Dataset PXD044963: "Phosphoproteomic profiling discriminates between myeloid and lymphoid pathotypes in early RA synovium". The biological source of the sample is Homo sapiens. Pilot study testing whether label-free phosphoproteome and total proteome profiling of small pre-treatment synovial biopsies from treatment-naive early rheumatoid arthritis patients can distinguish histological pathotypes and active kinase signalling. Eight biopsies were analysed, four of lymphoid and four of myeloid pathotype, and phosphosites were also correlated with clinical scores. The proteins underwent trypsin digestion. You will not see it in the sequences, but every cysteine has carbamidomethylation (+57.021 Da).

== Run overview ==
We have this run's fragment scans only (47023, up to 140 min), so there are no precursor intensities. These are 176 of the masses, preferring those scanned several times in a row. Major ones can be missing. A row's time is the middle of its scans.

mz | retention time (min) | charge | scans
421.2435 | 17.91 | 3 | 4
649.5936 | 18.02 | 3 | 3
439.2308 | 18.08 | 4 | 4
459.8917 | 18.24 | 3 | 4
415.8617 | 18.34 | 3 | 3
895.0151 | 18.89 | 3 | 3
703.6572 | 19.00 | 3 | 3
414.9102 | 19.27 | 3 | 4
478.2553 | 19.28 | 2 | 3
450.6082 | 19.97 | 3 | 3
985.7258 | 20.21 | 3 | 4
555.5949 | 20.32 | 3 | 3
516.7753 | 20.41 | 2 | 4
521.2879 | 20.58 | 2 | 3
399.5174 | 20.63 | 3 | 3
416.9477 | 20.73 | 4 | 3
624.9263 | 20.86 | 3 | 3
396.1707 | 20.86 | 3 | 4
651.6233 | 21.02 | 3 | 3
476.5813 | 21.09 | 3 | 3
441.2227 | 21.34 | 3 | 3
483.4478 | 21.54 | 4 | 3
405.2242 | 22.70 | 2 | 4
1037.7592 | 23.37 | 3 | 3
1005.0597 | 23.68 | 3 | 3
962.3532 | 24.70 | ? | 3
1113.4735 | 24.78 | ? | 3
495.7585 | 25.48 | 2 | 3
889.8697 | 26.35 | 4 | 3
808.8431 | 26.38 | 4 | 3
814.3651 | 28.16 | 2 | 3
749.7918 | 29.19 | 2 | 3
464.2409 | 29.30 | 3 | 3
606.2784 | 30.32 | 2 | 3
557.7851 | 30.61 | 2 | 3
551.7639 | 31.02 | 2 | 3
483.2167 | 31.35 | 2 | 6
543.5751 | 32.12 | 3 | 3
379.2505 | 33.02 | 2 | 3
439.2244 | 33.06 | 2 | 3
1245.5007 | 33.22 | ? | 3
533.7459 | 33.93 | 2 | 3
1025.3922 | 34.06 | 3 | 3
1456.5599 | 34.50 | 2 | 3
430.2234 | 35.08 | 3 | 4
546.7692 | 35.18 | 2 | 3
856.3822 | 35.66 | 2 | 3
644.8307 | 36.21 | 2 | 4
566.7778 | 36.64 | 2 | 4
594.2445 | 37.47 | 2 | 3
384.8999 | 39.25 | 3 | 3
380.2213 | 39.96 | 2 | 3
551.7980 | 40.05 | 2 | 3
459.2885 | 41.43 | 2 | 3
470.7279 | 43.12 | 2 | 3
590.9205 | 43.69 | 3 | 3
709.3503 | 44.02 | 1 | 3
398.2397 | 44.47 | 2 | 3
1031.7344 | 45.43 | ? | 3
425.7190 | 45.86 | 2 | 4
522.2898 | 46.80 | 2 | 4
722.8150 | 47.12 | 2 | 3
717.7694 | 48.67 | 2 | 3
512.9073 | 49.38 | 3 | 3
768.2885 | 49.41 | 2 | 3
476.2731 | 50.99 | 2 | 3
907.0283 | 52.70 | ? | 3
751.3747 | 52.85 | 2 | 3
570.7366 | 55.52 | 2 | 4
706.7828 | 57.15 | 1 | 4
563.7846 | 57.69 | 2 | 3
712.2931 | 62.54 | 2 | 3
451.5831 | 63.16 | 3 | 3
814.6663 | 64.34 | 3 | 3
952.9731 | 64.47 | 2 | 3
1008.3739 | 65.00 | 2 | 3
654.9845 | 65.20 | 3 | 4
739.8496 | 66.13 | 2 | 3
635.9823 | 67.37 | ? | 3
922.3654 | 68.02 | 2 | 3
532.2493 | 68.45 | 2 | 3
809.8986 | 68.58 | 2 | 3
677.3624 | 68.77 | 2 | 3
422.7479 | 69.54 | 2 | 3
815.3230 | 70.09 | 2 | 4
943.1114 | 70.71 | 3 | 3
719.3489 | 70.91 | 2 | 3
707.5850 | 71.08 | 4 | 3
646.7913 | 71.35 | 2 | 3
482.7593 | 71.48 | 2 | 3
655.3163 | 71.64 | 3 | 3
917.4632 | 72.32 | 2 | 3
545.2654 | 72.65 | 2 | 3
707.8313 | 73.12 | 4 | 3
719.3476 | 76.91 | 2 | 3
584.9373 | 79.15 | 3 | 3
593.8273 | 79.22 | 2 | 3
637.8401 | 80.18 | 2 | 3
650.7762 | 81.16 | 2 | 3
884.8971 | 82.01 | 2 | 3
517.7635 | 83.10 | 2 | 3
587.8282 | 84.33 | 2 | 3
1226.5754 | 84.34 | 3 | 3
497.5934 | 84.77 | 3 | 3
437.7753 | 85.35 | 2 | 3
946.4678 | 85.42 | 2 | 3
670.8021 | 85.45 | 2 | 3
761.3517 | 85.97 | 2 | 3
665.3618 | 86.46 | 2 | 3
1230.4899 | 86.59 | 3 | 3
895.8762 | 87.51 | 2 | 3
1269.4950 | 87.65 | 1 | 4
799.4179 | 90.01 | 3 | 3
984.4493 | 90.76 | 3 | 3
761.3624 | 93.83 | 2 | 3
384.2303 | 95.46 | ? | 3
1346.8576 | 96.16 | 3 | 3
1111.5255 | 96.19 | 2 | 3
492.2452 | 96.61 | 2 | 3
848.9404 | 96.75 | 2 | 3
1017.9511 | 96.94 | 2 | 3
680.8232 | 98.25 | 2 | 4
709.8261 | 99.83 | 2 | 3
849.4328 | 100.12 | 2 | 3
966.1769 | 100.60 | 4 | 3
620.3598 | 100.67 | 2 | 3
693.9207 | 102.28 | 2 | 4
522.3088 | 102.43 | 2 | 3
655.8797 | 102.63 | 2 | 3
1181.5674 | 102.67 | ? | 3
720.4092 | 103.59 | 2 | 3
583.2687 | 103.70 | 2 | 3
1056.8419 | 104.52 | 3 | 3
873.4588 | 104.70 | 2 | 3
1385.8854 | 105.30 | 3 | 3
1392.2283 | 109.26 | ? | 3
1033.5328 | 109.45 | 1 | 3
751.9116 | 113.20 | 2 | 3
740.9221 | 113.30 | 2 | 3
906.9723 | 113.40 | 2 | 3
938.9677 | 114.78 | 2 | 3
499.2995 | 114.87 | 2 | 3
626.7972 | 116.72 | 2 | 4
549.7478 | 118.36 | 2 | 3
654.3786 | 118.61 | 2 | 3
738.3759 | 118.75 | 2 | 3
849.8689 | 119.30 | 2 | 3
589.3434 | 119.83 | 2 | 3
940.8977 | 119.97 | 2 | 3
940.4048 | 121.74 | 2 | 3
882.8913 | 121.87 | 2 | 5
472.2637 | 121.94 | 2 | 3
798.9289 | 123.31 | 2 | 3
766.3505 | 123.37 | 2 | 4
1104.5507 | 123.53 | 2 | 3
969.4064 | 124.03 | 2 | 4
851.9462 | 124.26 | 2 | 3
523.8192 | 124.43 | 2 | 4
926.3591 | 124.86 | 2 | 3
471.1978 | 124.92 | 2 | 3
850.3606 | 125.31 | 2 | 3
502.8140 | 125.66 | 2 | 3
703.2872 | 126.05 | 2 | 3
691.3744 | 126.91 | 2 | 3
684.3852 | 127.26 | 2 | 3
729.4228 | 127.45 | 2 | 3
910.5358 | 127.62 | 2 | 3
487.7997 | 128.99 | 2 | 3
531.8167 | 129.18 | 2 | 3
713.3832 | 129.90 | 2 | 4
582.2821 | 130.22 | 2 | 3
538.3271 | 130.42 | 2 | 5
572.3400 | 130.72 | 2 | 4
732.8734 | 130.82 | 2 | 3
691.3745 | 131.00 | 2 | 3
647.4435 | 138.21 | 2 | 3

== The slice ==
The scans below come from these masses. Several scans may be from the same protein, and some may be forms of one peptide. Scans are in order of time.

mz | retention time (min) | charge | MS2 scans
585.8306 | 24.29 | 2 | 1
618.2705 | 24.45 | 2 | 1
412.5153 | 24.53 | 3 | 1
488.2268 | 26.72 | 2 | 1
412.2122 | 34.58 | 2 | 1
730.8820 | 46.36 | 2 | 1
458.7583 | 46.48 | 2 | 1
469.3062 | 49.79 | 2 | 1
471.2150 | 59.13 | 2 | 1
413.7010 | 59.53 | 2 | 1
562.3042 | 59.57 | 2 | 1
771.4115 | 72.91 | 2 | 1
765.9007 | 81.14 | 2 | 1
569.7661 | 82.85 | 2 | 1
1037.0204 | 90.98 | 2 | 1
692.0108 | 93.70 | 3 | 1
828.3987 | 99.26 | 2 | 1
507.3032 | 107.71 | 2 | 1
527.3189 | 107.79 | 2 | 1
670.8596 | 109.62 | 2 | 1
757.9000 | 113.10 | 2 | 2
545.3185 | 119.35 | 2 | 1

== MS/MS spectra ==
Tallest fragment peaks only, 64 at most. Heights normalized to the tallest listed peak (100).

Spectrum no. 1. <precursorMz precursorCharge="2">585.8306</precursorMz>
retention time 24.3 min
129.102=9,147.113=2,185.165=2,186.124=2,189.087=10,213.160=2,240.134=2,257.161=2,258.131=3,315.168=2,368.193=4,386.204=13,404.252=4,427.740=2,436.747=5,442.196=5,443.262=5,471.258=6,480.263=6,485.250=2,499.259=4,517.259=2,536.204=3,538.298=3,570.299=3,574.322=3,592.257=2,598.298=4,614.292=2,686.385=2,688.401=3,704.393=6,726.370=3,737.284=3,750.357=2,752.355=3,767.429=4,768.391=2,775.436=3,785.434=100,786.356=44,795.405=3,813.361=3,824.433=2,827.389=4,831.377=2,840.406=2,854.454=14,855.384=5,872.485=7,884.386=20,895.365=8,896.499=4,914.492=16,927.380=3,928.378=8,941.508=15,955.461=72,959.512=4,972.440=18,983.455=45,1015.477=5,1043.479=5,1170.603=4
Peak annotations:
| m/z | ion |
|---|---|
| 129.10 | y1-H2O |
| 147.11 | y1 |
| 240.13 | b3-NH3 |
| 257.16 | b3 |
| 368.19 | b4-H2O |
| 386.20 | b4 |
| 404.25 | y4 |
| 688.40 | y7 |
| 824.43 | b9 |
| 914.49 | y9 |
Proposed sequence: AGKEPANVGVTK (medium)
Source protein: Tubulin polymerization-promoting protein family member 3 (TPPP3, Q9BW30), if the peptide is right

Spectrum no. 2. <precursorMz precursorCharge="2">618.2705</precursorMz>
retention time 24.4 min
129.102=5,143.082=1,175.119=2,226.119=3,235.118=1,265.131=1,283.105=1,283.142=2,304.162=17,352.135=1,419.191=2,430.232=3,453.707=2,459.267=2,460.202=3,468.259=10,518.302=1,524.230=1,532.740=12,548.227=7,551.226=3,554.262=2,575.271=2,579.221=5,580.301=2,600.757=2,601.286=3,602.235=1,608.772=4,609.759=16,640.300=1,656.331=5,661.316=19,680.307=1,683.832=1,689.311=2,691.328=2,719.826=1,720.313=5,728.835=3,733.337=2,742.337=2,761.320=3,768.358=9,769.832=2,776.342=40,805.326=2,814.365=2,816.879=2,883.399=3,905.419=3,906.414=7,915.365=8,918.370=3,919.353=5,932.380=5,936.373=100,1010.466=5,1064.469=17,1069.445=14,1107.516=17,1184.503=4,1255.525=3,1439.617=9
Peak annotations:
| m/z | ion |
|---|---|
| 175.12 | y1 |
| 283.14 | b3-NH3 |
| 304.16 | y2 |
| 419.19 | y3 |
| 460.20 | b4 |
| 524.23 | y8-NH3(2+) |
| 532.74 | y8(2+) |
| 548.23 | y4 |
| 609.76 | prec-NH3(2+) |
| 661.32 | y5 |
| 776.34 | y6 |
| 918.37 | y7-H2O |
| 919.35 | y7-NH3 |
| 932.38 | b8 |
| 936.37 | y7 |
| 1064.47 | y8 |
Proposed sequence: GNKCDLEDER (high)
Source protein: Ras-related protein Rap-1A (RAP1A, P62834) (or a close relative)

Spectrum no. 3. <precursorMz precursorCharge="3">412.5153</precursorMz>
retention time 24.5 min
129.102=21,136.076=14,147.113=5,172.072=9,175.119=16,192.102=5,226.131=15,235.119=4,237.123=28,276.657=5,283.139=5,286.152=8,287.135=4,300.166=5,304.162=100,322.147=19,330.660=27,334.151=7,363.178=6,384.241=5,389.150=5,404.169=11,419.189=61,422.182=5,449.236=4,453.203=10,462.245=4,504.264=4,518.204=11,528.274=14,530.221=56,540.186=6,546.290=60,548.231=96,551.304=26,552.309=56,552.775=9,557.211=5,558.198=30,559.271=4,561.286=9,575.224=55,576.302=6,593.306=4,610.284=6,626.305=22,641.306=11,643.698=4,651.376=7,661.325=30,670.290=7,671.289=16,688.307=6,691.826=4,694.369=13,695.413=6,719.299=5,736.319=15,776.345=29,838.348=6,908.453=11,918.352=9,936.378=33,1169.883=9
Same neutral mass as scan 2, at another charge and at about the same time. Shared peaks include that scan's y1, y2, y3, y4, y6 and y7.
Peak annotations:
| m/z | ion |
|---|---|
| 172.07 | b2 |
| 175.12 | y1 |
| 283.14 | b3-NH3 |
| 286.15 | y2-H2O |
| 287.14 | y2-NH3 |
| 300.17 | b3 |
| 304.16 | y2 |
| 389.15 | internal CDL |
| 419.19 | y3 |
| 518.20 | internal NKCD |
| 530.22 | y4-H2O |
| 548.23 | y4 |
| 557.21 | b5-H2O |
| 558.20 | b5-NH3 |
| 575.22 | b5 |
| 671.29 | b6-NH3 |
| 688.31 | b6 |
| 776.35 | y6 |
| 936.38 | y7 |
Proposed sequence: GNKCDLEDER (high)
Source protein: Ras-related protein Rap-1A (RAP1A, P62834) (or a close relative)

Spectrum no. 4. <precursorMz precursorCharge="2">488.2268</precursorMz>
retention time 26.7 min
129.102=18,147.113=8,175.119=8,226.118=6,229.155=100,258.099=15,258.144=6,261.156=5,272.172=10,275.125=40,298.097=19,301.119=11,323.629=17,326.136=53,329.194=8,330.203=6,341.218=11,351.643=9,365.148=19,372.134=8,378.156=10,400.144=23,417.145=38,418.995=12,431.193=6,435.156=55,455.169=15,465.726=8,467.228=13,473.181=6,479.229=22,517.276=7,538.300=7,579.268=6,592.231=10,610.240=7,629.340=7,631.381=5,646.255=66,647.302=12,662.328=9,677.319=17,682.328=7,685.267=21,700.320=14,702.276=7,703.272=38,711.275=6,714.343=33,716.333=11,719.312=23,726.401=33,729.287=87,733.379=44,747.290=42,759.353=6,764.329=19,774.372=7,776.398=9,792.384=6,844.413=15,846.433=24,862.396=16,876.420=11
Peak annotations:
| m/z | ion |
|---|---|
| 229.16 | y2 |
| 275.13 | b2 |
| 298.10 | internal HC |
| 323.63 | b5(2+) |
| 330.20 | y3 |
| 365.15 | b6-H2O(2+) |
| 372.13 | internal CPN |
| 417.15 | b3-H2O |
| 435.16 | b3 |
| 473.18 | internal CPNT |
| 646.26 | b5 |
| 729.29 | b6-H2O |
Proposed sequence: HHCPNTPI (fairly high)
Source protein: Ras-related C3 botulinum toxin substrate 1 (RAC1, P63000)

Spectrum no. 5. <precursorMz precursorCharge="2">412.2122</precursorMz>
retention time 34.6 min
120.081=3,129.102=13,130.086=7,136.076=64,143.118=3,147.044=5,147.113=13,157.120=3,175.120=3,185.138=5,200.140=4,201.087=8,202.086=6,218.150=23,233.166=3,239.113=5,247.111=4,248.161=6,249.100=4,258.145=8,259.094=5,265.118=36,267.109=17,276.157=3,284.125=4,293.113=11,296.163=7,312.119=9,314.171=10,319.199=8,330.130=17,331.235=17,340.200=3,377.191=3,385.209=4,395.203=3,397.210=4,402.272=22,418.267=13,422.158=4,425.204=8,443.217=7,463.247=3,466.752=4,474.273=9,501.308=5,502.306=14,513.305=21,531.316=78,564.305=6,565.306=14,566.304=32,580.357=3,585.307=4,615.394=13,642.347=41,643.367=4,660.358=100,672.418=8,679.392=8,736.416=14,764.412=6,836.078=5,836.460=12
Peak annotations:
| m/z | ion |
|---|---|
| 129.10 | y1-H2O |
| 130.09 | y1-NH3 |
| 136.08 | Y immonium |
| 147.11 | y1 |
| 200.14 | y2-H2O |
| 201.09 | internal EA |
| 218.15 | y2 |
| 259.09 | internal Q[Deamidated]E |
| 265.12 | a2 |
| 293.11 | b2 |
| 296.16 | internal EAL-H2O |
| 312.12 | internal Q[Deamidated]EA-H2O |
| 314.17 | internal EAL |
| 330.13 | internal Q[Deamidated]EA |
| 331.24 | y3 |
| 385.21 | internal EALA |
| 402.27 | y4 |
| 422.16 | b3 |
| 443.22 | internal Q[Deamidated]EAL |
| 513.31 | y5-H2O |
| 531.32 | y5 |
| 642.35 | y6-H2O |
| 660.36 | y6 |
Proposed sequence: YQ[Deamidated]EALAK (high)
Source protein: Superoxide dismutase [Mn], mitochondrial (SOD2, P04179)

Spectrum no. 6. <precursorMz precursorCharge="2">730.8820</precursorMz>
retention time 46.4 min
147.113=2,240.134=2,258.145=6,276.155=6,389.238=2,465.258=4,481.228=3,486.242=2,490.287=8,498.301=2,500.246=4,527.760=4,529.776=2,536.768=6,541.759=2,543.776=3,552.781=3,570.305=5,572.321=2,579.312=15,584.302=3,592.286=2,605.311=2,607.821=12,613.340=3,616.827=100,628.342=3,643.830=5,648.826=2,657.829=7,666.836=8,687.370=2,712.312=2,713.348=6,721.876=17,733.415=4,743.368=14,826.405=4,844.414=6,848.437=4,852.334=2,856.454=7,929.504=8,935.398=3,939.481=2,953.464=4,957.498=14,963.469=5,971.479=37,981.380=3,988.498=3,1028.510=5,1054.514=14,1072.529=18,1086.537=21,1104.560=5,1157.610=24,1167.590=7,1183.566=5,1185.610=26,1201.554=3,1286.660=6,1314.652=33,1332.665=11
Peak annotations:
| m/z | ion |
|---|---|
| 147.11 | y1 |
| 258.15 | y2-H2O |
| 276.16 | y2 |
| 389.24 | y3 |
| 486.24 | b8(2+) |
| 490.29 | y4 |
| 498.30 | b4 |
| 500.25 | internal DLRD |
| 527.76 | b9-H2O(2+) |
| 536.77 | b9(2+) |
| 584.30 | b10-H2O(2+) |
| 605.31 | y5 |
| 607.82 | y10-H2O(2+) |
| 616.83 | y10(2+) |
| 648.83 | b11-H2O(2+) |
| 657.83 | b11(2+) |
| 721.88 | prec-H2O(2+) |
| 733.42 | y6 |
| 848.44 | y7 |
| 856.45 | b7 |
| 953.46 | b8-H2O |
| 963.47 | y8 |
| 971.48 | b8 |
| 1054.51 | b9-H2O |
| 1072.53 | b9 |
| 1157.61 | a10 |
| 1167.59 | b10-H2O |
| 1185.61 | b10 |
| 1286.66 | a11 |
| 1314.65 | b11 |
Proposed sequence: LDLRDDKDTIEK (high)
Source protein: Ras-related C3 botulinum toxin substrate 1 (RAC1, P63000) (or a close relative)

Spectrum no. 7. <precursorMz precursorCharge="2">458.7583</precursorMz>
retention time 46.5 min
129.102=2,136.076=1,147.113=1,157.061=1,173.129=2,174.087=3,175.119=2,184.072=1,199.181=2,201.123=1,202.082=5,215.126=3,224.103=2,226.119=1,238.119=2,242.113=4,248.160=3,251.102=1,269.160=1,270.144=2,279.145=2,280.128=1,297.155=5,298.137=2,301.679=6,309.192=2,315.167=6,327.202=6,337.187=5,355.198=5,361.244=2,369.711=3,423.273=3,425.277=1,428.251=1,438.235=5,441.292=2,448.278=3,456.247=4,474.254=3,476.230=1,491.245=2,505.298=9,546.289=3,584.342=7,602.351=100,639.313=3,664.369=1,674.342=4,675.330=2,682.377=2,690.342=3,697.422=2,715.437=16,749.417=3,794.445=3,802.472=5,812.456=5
Peak annotations:
| m/z | ion |
|---|---|
| 129.10 | y1-H2O |
| 147.11 | y1 |
| 173.13 | internal SL-CO |
| 174.09 | a2 |
| 184.07 | b2-H2O |
| 201.12 | internal SL |
| 202.08 | b2 |
| 224.10 | internal PGS-H2O |
| 242.11 | internal PGS |
| 248.16 | y2 |
| 297.16 | b3-H2O |
| 298.14 | b3-NH3 |
| 301.68 | y6(2+) |
| 315.17 | b3 |
| 355.20 | internal SLPG |
| 361.24 | y3 |
| 448.28 | y4 |
| 456.25 | internal PGSIT |
| 505.30 | y5 |
| 584.34 | y6-H2O |
| 602.35 | y6 |
| 697.42 | y7-H2O |
| 715.44 | y7 |
| 802.47 | y8 |
Proposed sequence: NSLPGSITK (high)
Source protein: Complement C3 (C3, P01024)

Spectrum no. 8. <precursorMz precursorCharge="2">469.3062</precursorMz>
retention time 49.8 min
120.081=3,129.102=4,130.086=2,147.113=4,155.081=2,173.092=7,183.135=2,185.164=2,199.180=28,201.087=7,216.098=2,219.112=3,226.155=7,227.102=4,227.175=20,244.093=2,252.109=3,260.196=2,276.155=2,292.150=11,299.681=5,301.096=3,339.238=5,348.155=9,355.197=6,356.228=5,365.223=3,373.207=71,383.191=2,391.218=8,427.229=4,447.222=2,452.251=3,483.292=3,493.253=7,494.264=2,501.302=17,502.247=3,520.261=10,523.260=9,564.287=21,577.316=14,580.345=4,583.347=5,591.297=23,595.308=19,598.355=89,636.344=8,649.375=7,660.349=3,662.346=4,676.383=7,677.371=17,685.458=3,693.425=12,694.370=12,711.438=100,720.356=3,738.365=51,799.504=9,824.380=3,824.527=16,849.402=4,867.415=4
Peak annotations:
| m/z | ion |
|---|---|
| 129.10 | y1-H2O |
| 130.09 | y1-NH3 |
| 147.11 | y1 |
| 199.18 | a2 |
| 226.16 | internal PK |
| 227.10 | internal PE |
| 227.18 | b2 |
| 276.16 | y2 |
| 299.68 | y5(2+) |
| 339.24 | internal LPK |
| 355.20 | y3-H2O |
| 373.21 | y3 |
| 452.25 | internal PKPE |
| 483.29 | y4-H2O |
| 501.30 | y4 |
| 580.35 | y5-H2O |
| 598.36 | y5 |
| 693.43 | y6-H2O |
| 711.44 | y6 |
| 824.53 | y7 |
Proposed sequence: LILPKPEK (high)
Source protein: Antithrombin-III (SERPINC1, P01008)

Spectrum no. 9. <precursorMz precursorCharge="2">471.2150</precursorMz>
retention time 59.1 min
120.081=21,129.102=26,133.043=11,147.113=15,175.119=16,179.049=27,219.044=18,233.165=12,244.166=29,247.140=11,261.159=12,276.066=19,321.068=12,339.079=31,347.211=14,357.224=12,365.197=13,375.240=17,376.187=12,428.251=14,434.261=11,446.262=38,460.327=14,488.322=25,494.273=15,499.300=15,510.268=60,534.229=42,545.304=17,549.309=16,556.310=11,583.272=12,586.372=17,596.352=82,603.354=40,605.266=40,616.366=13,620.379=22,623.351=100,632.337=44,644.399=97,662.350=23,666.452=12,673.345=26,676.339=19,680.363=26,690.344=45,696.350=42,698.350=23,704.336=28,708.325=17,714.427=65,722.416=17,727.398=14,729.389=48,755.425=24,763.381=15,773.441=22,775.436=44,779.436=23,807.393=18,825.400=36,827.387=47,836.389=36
Peak annotations:
| m/z | ion |
|---|---|
| 120.08 | F immonium |
| 133.04 | C(cam) immonium |
| 179.05 | y1 |
| 321.07 | y2-H2O |
| 339.08 | y2 |
| 357.22 | b3-H2O |
| 375.24 | b3 |
| 460.33 | a4 |
| 488.32 | b4 |
| 603.35 | b5 |
| 763.38 | b6 |
Proposed sequence: KVFLDCC (low)
Source protein: Complement C3 (C3, P01024), if the peptide is right

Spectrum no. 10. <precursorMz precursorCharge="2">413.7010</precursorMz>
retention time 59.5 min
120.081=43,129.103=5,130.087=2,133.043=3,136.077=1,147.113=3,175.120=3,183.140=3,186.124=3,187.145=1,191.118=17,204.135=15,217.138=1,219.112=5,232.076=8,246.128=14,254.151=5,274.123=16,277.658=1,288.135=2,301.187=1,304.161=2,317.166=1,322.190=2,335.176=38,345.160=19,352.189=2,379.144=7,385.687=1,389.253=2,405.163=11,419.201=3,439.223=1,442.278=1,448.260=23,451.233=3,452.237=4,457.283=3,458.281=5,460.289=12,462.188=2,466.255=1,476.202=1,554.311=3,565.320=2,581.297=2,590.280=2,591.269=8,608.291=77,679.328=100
Peak annotations:
| m/z | ion |
|---|---|
| 120.08 | F immonium |
| 129.10 | y1-H2O |
| 130.09 | y1-NH3 |
| 133.04 | C(cam) immonium |
| 147.11 | y1 |
| 186.12 | y2-H2O |
| 191.12 | a2 |
| 204.14 | y2 |
| 219.11 | b2 |
| 232.08 | internal AC |
| 246.13 | internal CL-CO |
| 274.12 | internal CL |
| 317.17 | y3-H2O |
| 335.18 | y3 |
| 345.16 | internal ACL |
| 379.14 | b3 |
| 405.16 | internal CLM |
| 448.26 | y4 |
| 462.19 | internal CLMG |
| 476.20 | internal ACLM |
| 591.27 | y5-NH3 |
| 608.29 | y5 |
| 679.33 | y6 |
Proposed sequence: FACLMGK (high)
Source protein: Plastin-2 (LCP1, P13796) (or a close relative)

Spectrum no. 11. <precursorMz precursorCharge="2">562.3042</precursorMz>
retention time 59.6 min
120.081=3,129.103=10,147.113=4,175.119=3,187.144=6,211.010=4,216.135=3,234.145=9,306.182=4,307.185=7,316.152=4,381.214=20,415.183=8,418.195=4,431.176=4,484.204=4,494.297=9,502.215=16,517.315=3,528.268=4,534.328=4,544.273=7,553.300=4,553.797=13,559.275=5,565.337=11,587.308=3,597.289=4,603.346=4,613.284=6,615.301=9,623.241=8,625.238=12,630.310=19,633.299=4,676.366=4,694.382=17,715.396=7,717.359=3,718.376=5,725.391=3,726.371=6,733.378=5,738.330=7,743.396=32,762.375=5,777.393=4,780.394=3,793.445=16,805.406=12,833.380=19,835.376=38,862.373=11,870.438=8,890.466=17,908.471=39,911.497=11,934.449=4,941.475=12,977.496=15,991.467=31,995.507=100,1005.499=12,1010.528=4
Peak annotations:
| m/z | ion |
|---|---|
| 120.08 | F immonium |
| 129.10 | y1-H2O |
| 147.11 | y1 |
| 216.14 | b2 |
| 234.15 | y2 |
| 381.21 | y3 |
| 415.18 | internal DVEA |
| 431.18 | internal SDVE |
| 494.30 | y4 |
| 553.30 | prec-H2O(2+) |
| 553.80 | prec-NH3(2+) |
| 559.28 | b5 |
| 565.34 | y5 |
| 613.28 | b6-NH3 |
| 630.31 | b6 |
| 676.37 | y6-H2O |
| 694.38 | y6 |
| 715.40 | a7 |
| 725.39 | b7-H2O |
| 726.37 | b7-NH3 |
| 743.40 | b7 |
| 793.45 | y7 |
| 890.47 | b8 |
| 908.47 | y8 |
| 977.50 | b9 |
| 995.51 | y9 |
Proposed sequence: KSDVEAIFSK (high)
Source protein: Heterogeneous nuclear ribonucleoproteins C1/C2 (HNRNPC, P07910) (or a close relative)

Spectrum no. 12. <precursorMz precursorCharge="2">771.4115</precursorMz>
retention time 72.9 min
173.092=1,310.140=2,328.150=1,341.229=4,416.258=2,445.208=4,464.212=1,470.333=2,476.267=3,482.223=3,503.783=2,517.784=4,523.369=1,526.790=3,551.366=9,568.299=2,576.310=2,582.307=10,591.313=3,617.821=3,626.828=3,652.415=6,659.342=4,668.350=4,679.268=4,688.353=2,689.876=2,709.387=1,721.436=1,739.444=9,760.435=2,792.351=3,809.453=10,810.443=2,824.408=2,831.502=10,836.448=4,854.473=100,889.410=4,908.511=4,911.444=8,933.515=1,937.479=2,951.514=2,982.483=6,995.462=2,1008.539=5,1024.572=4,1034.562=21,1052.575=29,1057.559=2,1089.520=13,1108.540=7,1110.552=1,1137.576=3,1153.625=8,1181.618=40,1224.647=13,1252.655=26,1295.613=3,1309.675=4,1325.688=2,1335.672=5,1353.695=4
Peak annotations:
| m/z | ion |
|---|---|
| 173.09 | internal AT |
| 310.14 | internal PTE-H2O |
| 328.15 | internal PTE |
| 341.23 | b3 |
| 476.27 | b9(2+) |
| 517.78 | b10-H2O(2+) |
| 523.37 | a5 |
| 526.79 | b10(2+) |
| 551.37 | b5 |
| 582.31 | b11-H2O(2+) |
| 591.31 | b11(2+) |
| 617.82 | b12-H2O(2+) |
| 626.83 | b12(2+) |
| 652.42 | b6 |
| 668.35 | b13-H2O(2+) |
| 688.35 | y7 |
| 721.44 | b7-H2O |
| 739.44 | b7 |
| 854.47 | b8 |
| 933.52 | b9-H2O |
| 1024.57 | a10 |
| 1034.56 | b10-H2O |
| 1052.58 | b10 |
| 1153.63 | a11 |
| 1181.62 | b11 |
| 1252.66 | b12 |
| 1353.70 | b13 |
Proposed sequence: RLAPITSDPTEATAV (high)
Source protein: Pyruvate kinase PKM (PKM, P14618)

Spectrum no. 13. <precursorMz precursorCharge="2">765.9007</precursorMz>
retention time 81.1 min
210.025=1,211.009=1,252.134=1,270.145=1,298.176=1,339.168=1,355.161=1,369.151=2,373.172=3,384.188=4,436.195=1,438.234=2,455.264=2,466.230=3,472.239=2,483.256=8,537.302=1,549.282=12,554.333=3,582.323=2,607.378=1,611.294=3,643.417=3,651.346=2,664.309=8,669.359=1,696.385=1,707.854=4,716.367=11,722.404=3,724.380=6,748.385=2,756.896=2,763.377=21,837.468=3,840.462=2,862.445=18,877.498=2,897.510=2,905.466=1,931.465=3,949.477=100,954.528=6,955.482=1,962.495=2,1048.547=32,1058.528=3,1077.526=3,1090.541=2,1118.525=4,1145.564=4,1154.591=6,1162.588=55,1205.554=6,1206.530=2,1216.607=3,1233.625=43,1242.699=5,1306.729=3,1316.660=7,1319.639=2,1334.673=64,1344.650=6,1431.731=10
Peak annotations:
| m/z | ion |
|---|---|
| 252.13 | internal PTA-H2O |
| 270.15 | internal PTA |
| 298.18 | b3 |
| 384.19 | internal PTAN |
| 436.20 | y3 |
| 455.26 | a5 |
| 466.23 | b5-NH3 |
| 483.26 | b5 |
| 549.28 | y4 |
| 554.33 | a6 |
| 582.32 | b6 |
| 651.35 | b7-H2O |
| 664.31 | y5 |
| 669.36 | b7 |
| 707.85 | y13-NH3(2+) |
| 716.37 | y13(2+) |
| 756.90 | prec-H2O(2+) |
| 763.38 | y6 |
| 862.45 | y7 |
| 931.47 | y8-H2O |
| 949.48 | y8 |
| 1048.55 | y9 |
| 1145.56 | y10-NH3 |
| 1162.59 | y10 |
| 1216.61 | y11-NH3 |
| 1233.63 | y11 |
| 1316.66 | y12-H2O |
| 1334.67 | y12 |
| 1431.73 | y13 |
Proposed sequence: VPTANVSVVDLTCR (high)
Source protein: Glyceraldehyde-3-phosphate dehydrogenase (GAPDH, P04406)

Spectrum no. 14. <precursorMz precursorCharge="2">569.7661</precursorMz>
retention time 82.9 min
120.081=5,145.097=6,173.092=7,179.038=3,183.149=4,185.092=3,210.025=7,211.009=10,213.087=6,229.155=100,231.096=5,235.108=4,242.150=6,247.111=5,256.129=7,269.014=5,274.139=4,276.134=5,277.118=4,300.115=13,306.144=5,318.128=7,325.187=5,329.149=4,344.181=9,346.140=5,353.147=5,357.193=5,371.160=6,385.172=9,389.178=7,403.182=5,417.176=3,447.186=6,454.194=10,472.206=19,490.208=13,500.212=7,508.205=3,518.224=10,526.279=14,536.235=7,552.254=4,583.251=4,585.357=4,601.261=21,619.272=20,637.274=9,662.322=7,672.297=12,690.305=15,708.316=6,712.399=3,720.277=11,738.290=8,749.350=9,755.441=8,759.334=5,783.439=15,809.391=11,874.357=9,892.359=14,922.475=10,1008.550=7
Peak annotations:
| m/z | ion |
|---|---|
| 120.08 | F immonium |
| 145.10 | a2 |
| 173.09 | b2 |
| 185.09 | internal DP-CO |
| 213.09 | internal DP |
| 229.16 | y2 |
| 231.10 | internal TE |
| 235.11 | internal SF |
| 256.13 | b3-H2O |
| 274.14 | b3 |
| 306.14 | internal SFA |
| 318.13 | internal TES |
| 344.18 | y3 |
| 385.17 | b4-H2O |
| 403.18 | b4 |
| 472.21 | b5-H2O |
| 490.21 | b5 |
| 619.27 | b6-H2O |
| 690.31 | b7-H2O |
| 708.32 | b7 |
| 892.36 | b9-H2O |
Proposed sequence: TATESFASDPI (high)
Source protein: Pyruvate kinase PKM (PKM, P14618)

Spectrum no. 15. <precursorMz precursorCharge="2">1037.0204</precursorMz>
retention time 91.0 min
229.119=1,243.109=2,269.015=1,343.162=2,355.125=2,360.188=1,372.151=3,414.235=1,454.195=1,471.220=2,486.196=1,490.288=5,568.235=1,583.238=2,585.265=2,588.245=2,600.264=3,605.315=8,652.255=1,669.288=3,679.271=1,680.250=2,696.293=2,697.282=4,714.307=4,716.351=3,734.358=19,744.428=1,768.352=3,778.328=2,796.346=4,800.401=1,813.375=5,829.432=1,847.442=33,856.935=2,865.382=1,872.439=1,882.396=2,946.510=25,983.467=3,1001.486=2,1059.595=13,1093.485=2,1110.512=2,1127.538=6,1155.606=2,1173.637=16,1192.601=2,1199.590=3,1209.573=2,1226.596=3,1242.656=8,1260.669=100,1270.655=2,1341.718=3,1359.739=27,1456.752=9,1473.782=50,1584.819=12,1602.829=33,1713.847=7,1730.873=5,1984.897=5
Peak annotations:
| m/z | ion |
|---|---|
| 229.12 | b2 |
| 243.11 | internal NQ |
| 343.16 | b3 |
| 372.15 | internal ENQ |
| 414.24 | internal VSNL |
| 454.20 | b4-NH3 |
| 471.22 | b4 |
| 486.20 | internal NQEN |
| 490.29 | y4 |
| 583.24 | b5-NH3 |
| 600.26 | b5 |
| 605.32 | y5 |
| 696.29 | b6-H2O |
| 697.28 | b6-NH3 |
| 714.31 | b6 |
| 716.35 | y6-H2O |
| 734.36 | y6 |
| 796.35 | b7-NH3 |
| 813.38 | b7 |
| 829.43 | y7-H2O |
| 847.44 | y7 |
| 856.94 | y15-H2O(2+) |
| 882.40 | b8-H2O |
| 946.51 | y8 |
| 1059.60 | y9 |
| 1110.51 | b10-NH3 |
| 1127.54 | b10 |
| 1173.64 | y10 |
| 1209.57 | b11-NH3 |
| 1226.60 | b11 |
| 1242.66 | y11-H2O |
| 1260.67 | y11 |
| 1341.72 | y12-H2O |
| 1359.74 | y12 |
| 1456.75 | y13-NH3 |
| 1473.78 | y13 |
| 1584.82 | y14-H2O |
| 1602.83 | y14 |
| 1713.85 | y15-NH3 |
| 1730.87 | y15 |
Proposed sequence: VENQENVSNLVIEDTELK (high)
Source protein: Adenylyl cyclase-associated protein 1 (CAP1, Q01518)

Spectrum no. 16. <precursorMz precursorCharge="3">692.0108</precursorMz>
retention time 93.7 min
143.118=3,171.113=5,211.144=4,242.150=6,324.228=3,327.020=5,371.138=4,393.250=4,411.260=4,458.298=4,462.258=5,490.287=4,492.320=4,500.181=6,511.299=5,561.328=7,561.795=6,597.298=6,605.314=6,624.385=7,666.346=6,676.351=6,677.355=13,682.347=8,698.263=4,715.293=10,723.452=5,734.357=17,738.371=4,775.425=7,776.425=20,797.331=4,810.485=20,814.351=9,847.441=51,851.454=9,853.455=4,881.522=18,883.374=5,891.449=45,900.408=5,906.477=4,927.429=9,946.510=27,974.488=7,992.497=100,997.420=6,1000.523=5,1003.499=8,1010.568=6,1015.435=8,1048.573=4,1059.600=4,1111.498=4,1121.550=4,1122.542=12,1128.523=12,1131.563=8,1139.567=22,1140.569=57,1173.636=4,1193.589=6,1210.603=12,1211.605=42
Against scan 15, this peptide measures about 0.98 Da heavier. The peaks in common include that scan's y4, y5, y6, y7, y8, y9 and y10. Shifted by that mass: scan 15's b6 to 715.29, b7 to 814.35, b10 to 1128.52.
Peak annotations:
| m/z | ion |
|---|---|
| 490.29 | y4 |
| 605.31 | y5 |
| 698.26 | b6-NH3 |
| 715.29 | b6 |
| 734.36 | y6 |
| 797.33 | b7-NH3 |
| 814.35 | b7 |
| 847.44 | y7 |
| 883.37 | b8-H2O |
| 946.51 | y8 |
| 997.42 | b9-H2O |
| 1015.44 | b9 |
| 1059.60 | y9 |
| 1111.50 | b10-NH3 |
| 1128.52 | b10 |
| 1173.64 | y10 |
Proposed sequence: VENQ[Deamidated]ENVSNLVIEDTELK (low) / VEN[Deamidated]QENVSNLVIEDTELK (very low) / VENQEN[Deamidated]VSNLVIEDTELK (very low)
Positional isomers that this scan does not fully resolve.
Source protein: Adenylyl cyclase-associated protein 1 (CAP1, Q01518)

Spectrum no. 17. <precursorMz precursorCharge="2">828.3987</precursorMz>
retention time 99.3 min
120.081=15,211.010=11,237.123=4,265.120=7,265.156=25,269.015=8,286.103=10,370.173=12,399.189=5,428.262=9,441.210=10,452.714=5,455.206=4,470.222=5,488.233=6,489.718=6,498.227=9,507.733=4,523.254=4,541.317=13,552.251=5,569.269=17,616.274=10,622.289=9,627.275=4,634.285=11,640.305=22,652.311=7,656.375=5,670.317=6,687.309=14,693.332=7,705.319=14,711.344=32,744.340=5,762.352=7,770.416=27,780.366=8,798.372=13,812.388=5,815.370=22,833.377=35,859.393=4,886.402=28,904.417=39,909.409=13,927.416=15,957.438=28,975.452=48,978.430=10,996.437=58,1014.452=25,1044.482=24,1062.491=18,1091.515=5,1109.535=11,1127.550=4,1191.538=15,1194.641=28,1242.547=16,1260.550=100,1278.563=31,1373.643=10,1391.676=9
Peak annotations:
| m/z | ion |
|---|---|
| 120.08 | F immonium |
| 237.12 | a2 |
| 265.12 | b2 |
| 265.16 | y2 |
| 370.17 | internal PSGQ |
| 441.21 | internal PSGQA |
| 616.27 | b6-H2O |
| 634.29 | b6 |
| 687.31 | b7-H2O |
| 705.32 | b7 |
| 744.34 | b8-H2O |
| 762.35 | b8 |
| 815.37 | b9-H2O |
| 833.38 | b9 |
| 886.40 | b10-H2O |
| 904.42 | b10 |
| 957.44 | b11-H2O |
| 975.45 | b11 |
| 1044.48 | b12-H2O |
| 1062.49 | b12 |
| 1191.54 | b13 |
| 1260.55 | b14-H2O |
| 1278.56 | b14 |
| 1373.64 | b15-H2O |
| 1391.68 | y15 |
Proposed sequence: YTPSGQAGAAASESLFV (high)
Source protein: Fructose-bisphosphate aldolase A (ALDOA, P04075)

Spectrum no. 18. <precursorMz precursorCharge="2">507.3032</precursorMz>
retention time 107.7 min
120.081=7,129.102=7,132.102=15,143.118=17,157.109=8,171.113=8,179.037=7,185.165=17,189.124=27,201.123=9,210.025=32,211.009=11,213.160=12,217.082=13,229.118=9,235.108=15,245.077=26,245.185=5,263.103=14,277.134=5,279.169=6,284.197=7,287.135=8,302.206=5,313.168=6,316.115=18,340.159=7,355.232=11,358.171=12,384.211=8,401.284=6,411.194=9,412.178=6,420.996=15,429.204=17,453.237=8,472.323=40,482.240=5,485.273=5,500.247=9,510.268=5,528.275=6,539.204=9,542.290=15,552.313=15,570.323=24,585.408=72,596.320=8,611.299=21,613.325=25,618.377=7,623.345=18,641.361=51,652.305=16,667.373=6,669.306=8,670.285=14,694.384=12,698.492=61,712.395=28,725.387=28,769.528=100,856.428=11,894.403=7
Peak annotations:
| m/z | ion |
|---|---|
| 132.10 | y1 |
| 171.11 | y2-H2O |
| 185.17 | a2 |
| 189.12 | y2 |
| 213.16 | b2 |
| 284.20 | b3 |
| 287.14 | internal ASQ |
| 302.21 | y3 |
| 355.23 | b4 |
| 358.17 | internal AASQ |
| 552.31 | b6-H2O |
| 570.32 | b6 |
| 623.35 | b7-H2O |
| 641.36 | b7 |
| 694.38 | b8-H2O |
| 712.40 | b8 |
Proposed sequence: LVAASQAALGL (fairly high)
Source protein: Albumin (ALB, P02768)

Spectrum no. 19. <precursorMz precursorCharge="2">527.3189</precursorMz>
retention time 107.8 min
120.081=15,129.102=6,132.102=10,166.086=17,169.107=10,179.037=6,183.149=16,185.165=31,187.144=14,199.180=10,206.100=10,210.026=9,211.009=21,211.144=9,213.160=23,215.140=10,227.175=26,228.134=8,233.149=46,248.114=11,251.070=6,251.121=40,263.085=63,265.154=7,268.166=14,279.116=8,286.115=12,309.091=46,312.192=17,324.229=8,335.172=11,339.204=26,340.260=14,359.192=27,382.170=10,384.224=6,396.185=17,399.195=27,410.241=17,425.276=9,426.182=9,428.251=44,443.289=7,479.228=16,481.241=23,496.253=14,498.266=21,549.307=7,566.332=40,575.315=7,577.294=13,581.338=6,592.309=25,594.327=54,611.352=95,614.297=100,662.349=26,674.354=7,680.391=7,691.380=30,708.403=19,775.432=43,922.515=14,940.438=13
Peak annotations:
| m/z | ion |
|---|---|
| 132.10 | y1 |
| 185.17 | a2 |
| 213.16 | b2 |
| 215.14 | y2-H2O |
| 233.15 | y2 |
| 286.12 | internal NGN |
| 312.19 | internal PIT |
| 384.22 | internal VING |
| 399.20 | internal INGN |
| 425.28 | y4-H2O |
| 443.29 | y4 |
| 594.33 | b6-NH3 |
| 611.35 | b6 |
| 691.38 | b7-NH3 |
| 708.40 | b7 |
Proposed sequence: LVINGNPITI (high)
Source protein: Glyceraldehyde-3-phosphate dehydrogenase (GAPDH, P04406)

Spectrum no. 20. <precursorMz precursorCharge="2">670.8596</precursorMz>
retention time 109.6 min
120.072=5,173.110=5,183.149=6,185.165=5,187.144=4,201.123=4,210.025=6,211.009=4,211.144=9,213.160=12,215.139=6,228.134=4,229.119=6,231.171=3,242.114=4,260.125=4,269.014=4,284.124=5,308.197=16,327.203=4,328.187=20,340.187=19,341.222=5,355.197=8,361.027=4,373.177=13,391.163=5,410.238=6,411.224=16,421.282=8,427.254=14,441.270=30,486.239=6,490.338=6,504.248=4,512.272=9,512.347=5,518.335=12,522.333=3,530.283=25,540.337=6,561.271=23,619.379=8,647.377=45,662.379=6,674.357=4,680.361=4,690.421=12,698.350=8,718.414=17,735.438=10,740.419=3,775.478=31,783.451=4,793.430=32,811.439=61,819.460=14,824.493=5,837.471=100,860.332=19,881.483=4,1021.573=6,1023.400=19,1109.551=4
Peak annotations:
| m/z | ion |
|---|---|
| 187.14 | a2 |
| 215.14 | b2 |
| 242.11 | internal TGT-H2O |
| 260.13 | internal TGT |
| 308.20 | internal PPL |
| 340.19 | internal PLE |
| 355.20 | b4-H2O |
| 391.16 | internal TGTM |
| 411.22 | internal PLEA |
| 421.28 | internal PLPL |
| 486.24 | b5-H2O |
| 504.25 | b5 |
| 512.27 | y5-H2O |
| 518.34 | internal PPLPL |
| 530.28 | y5 |
| 647.38 | internal PPLPLE |
| 698.35 | b7 |
| 740.42 | y7 |
| 793.43 | b8-H2O |
| 811.44 | b8 |
| 819.46 | y8-H2O |
| 837.47 | y8 |
| 1021.57 | b10 |
Proposed sequence: ITGTMPPLPLEAT (high)
Source protein: Monocyte differentiation antigen CD14 (CD14, P08571)

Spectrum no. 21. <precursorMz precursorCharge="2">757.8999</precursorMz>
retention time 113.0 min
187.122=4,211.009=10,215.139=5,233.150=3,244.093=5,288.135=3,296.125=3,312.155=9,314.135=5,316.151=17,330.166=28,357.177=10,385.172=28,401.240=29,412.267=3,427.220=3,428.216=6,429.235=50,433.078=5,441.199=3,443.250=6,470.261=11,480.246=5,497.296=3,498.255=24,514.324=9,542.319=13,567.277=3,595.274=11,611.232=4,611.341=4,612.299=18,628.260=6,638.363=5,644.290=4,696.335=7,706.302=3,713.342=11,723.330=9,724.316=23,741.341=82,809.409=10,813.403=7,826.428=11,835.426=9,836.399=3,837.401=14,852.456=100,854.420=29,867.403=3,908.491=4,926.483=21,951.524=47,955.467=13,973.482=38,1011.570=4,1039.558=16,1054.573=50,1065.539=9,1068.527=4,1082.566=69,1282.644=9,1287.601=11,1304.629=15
Peak annotations:
| m/z | ion |
|---|---|
| 215.14 | b2 |
| 233.15 | y2 |
| 296.13 | internal PSE-H2O |
| 312.16 | b3-H2O |
| 314.14 | internal PSE |
| 316.15 | internal TDV |
| 330.17 | b3 |
| 357.18 | internal INE |
| 385.17 | internal PSEA |
| 401.24 | a4 |
| 427.22 | internal IPSE |
| 428.22 | internal EAIN |
| 429.24 | b4 |
| 470.26 | internal INEL |
| 498.26 | internal PSEAI |
| 514.32 | a5 |
| 542.32 | b5 |
| 612.30 | internal PSEAIN |
| 926.48 | b9 |
| 955.47 | y9-H2O |
| 973.48 | y9 |
| 1011.57 | a10 |
| 1039.56 | b10 |
| 1282.64 | b12 |
Proposed sequence: ITDVIPSEAINELT (high)
Source protein: Antithrombin-III (SERPINC1, P01008)

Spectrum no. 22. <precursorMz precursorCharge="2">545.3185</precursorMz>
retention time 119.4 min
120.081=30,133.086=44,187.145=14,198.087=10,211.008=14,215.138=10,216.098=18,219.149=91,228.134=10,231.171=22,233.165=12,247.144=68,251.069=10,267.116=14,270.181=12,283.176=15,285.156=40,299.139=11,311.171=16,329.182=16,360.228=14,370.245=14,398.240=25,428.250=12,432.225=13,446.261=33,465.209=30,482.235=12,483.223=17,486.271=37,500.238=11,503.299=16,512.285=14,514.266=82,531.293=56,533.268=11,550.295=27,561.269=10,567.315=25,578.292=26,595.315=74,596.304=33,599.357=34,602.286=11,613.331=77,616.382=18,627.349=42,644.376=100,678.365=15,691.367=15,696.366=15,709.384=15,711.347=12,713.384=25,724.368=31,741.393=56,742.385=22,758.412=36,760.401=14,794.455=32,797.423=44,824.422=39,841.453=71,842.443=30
Peak annotations:
| m/z | ion |
|---|---|
| 120.08 | F immonium |
| 187.15 | internal TL-CO |
| 198.09 | internal NT-H2O |
| 215.14 | internal TL |
| 216.10 | internal NT |
| 219.15 | a2 |
| 228.13 | internal NL |
| 231.17 | y2 |
| 247.14 | b2 |
| 285.16 | internal IGN |
| 311.17 | internal LNT-H2O |
| 329.18 | internal LNT |
| 360.23 | b3 |
| 398.24 | internal IGNL |
| 428.25 | y4-H2O |
| 432.23 | internal FIGN |
| 446.26 | y4 |
| 503.30 | a5 |
| 514.27 | b5-NH3 |
| 531.29 | b5 |
| 616.38 | a6 |
| 627.35 | b6-NH3 |
| 644.38 | b6 |
| 713.38 | y7-NH3 |
| 741.39 | b7-NH3 |
| 758.41 | b7 |
| 841.45 | b8-H2O |
| 842.44 | b8-NH3 |
Proposed sequence: VFIGNLNTLV (high)
Source protein: Heterogeneous nuclear ribonucleoproteins C1/C2 (HNRNPC, P07910) (or a close relative)

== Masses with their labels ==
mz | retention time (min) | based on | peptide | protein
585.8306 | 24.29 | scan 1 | AGKEPANVGVTK (uncertain) | TPPP3, if the peptide is right
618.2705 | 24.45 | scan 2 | GNKCDLEDER | RAP1A (or a close relative)
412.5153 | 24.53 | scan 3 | GNKCDLEDER | RAP1A (or a close relative)
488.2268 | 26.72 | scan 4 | HHCPNTPI | RAC1
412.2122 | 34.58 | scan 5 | YQ[Deamidated]EALAK | SOD2
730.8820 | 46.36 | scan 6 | LDLRDDKDTIEK | RAC1 (or a close relative)
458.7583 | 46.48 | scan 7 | NSLPGSITK | C3
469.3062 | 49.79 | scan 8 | LILPKPEK | SERPINC1
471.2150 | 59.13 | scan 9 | KVFLDCC (uncertain) | C3, if the peptide is right
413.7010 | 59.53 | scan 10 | FACLMGK | LCP1 (or a close relative)
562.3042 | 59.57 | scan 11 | KSDVEAIFSK | HNRNPC (or a close relative)
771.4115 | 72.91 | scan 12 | RLAPITSDPTEATAV | PKM
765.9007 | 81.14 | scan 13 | VPTANVSVVDLTCR | GAPDH
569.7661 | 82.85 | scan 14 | TATESFASDPI | PKM
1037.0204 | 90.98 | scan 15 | VENQENVSNLVIEDTELK | CAP1
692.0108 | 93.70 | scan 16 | VENQ[Deamidated]ENVSNLVIEDTELK (site uncertain) | CAP1
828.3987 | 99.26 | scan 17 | YTPSGQAGAAASESLFV | ALDOA
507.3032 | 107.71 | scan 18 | LVAASQAALGL | ALB
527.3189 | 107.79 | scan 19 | LVINGNPITI | GAPDH
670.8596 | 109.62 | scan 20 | ITGTMPPLPLEAT | CD14
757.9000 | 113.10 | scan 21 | ITDVIPSEAINELT | SERPINC1
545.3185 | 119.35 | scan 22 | VFIGNLNTLV | HNRNPC (or a close relative)

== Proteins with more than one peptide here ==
- Scans 4 and 6: 2 peptides of Ras-related C3 botulinum toxin substrate 1 (RAC1, P63000). These scans cover residues 103-110 and 117-128 of its 192 residues. 1 of the peptides could also come from a close relative.
- Scans 8 and 21: 2 peptides of Antithrombin-III (SERPINC1, P01008). These scans cover residues 230-243 and 315-322 of its 464 residues.
- Scans 11 and 22: 2 peptides of Heterogeneous nuclear ribonucleoproteins C1/C2 (HNRNPC, P07910). These scans cover residues 18-27 and 30-39 of its 306 residues. Each could also come from a close relative.
- Scans 12 and 14: 2 peptides of Pyruvate kinase PKM (PKM, P14618). These scans cover residues 93-103 and 400-414 of its 531 residues.
- Scans 13 and 19: 2 peptides of Glyceraldehyde-3-phosphate dehydrogenase (GAPDH, P04406). These scans cover residues 67-76 and 235-248 of its 335 residues.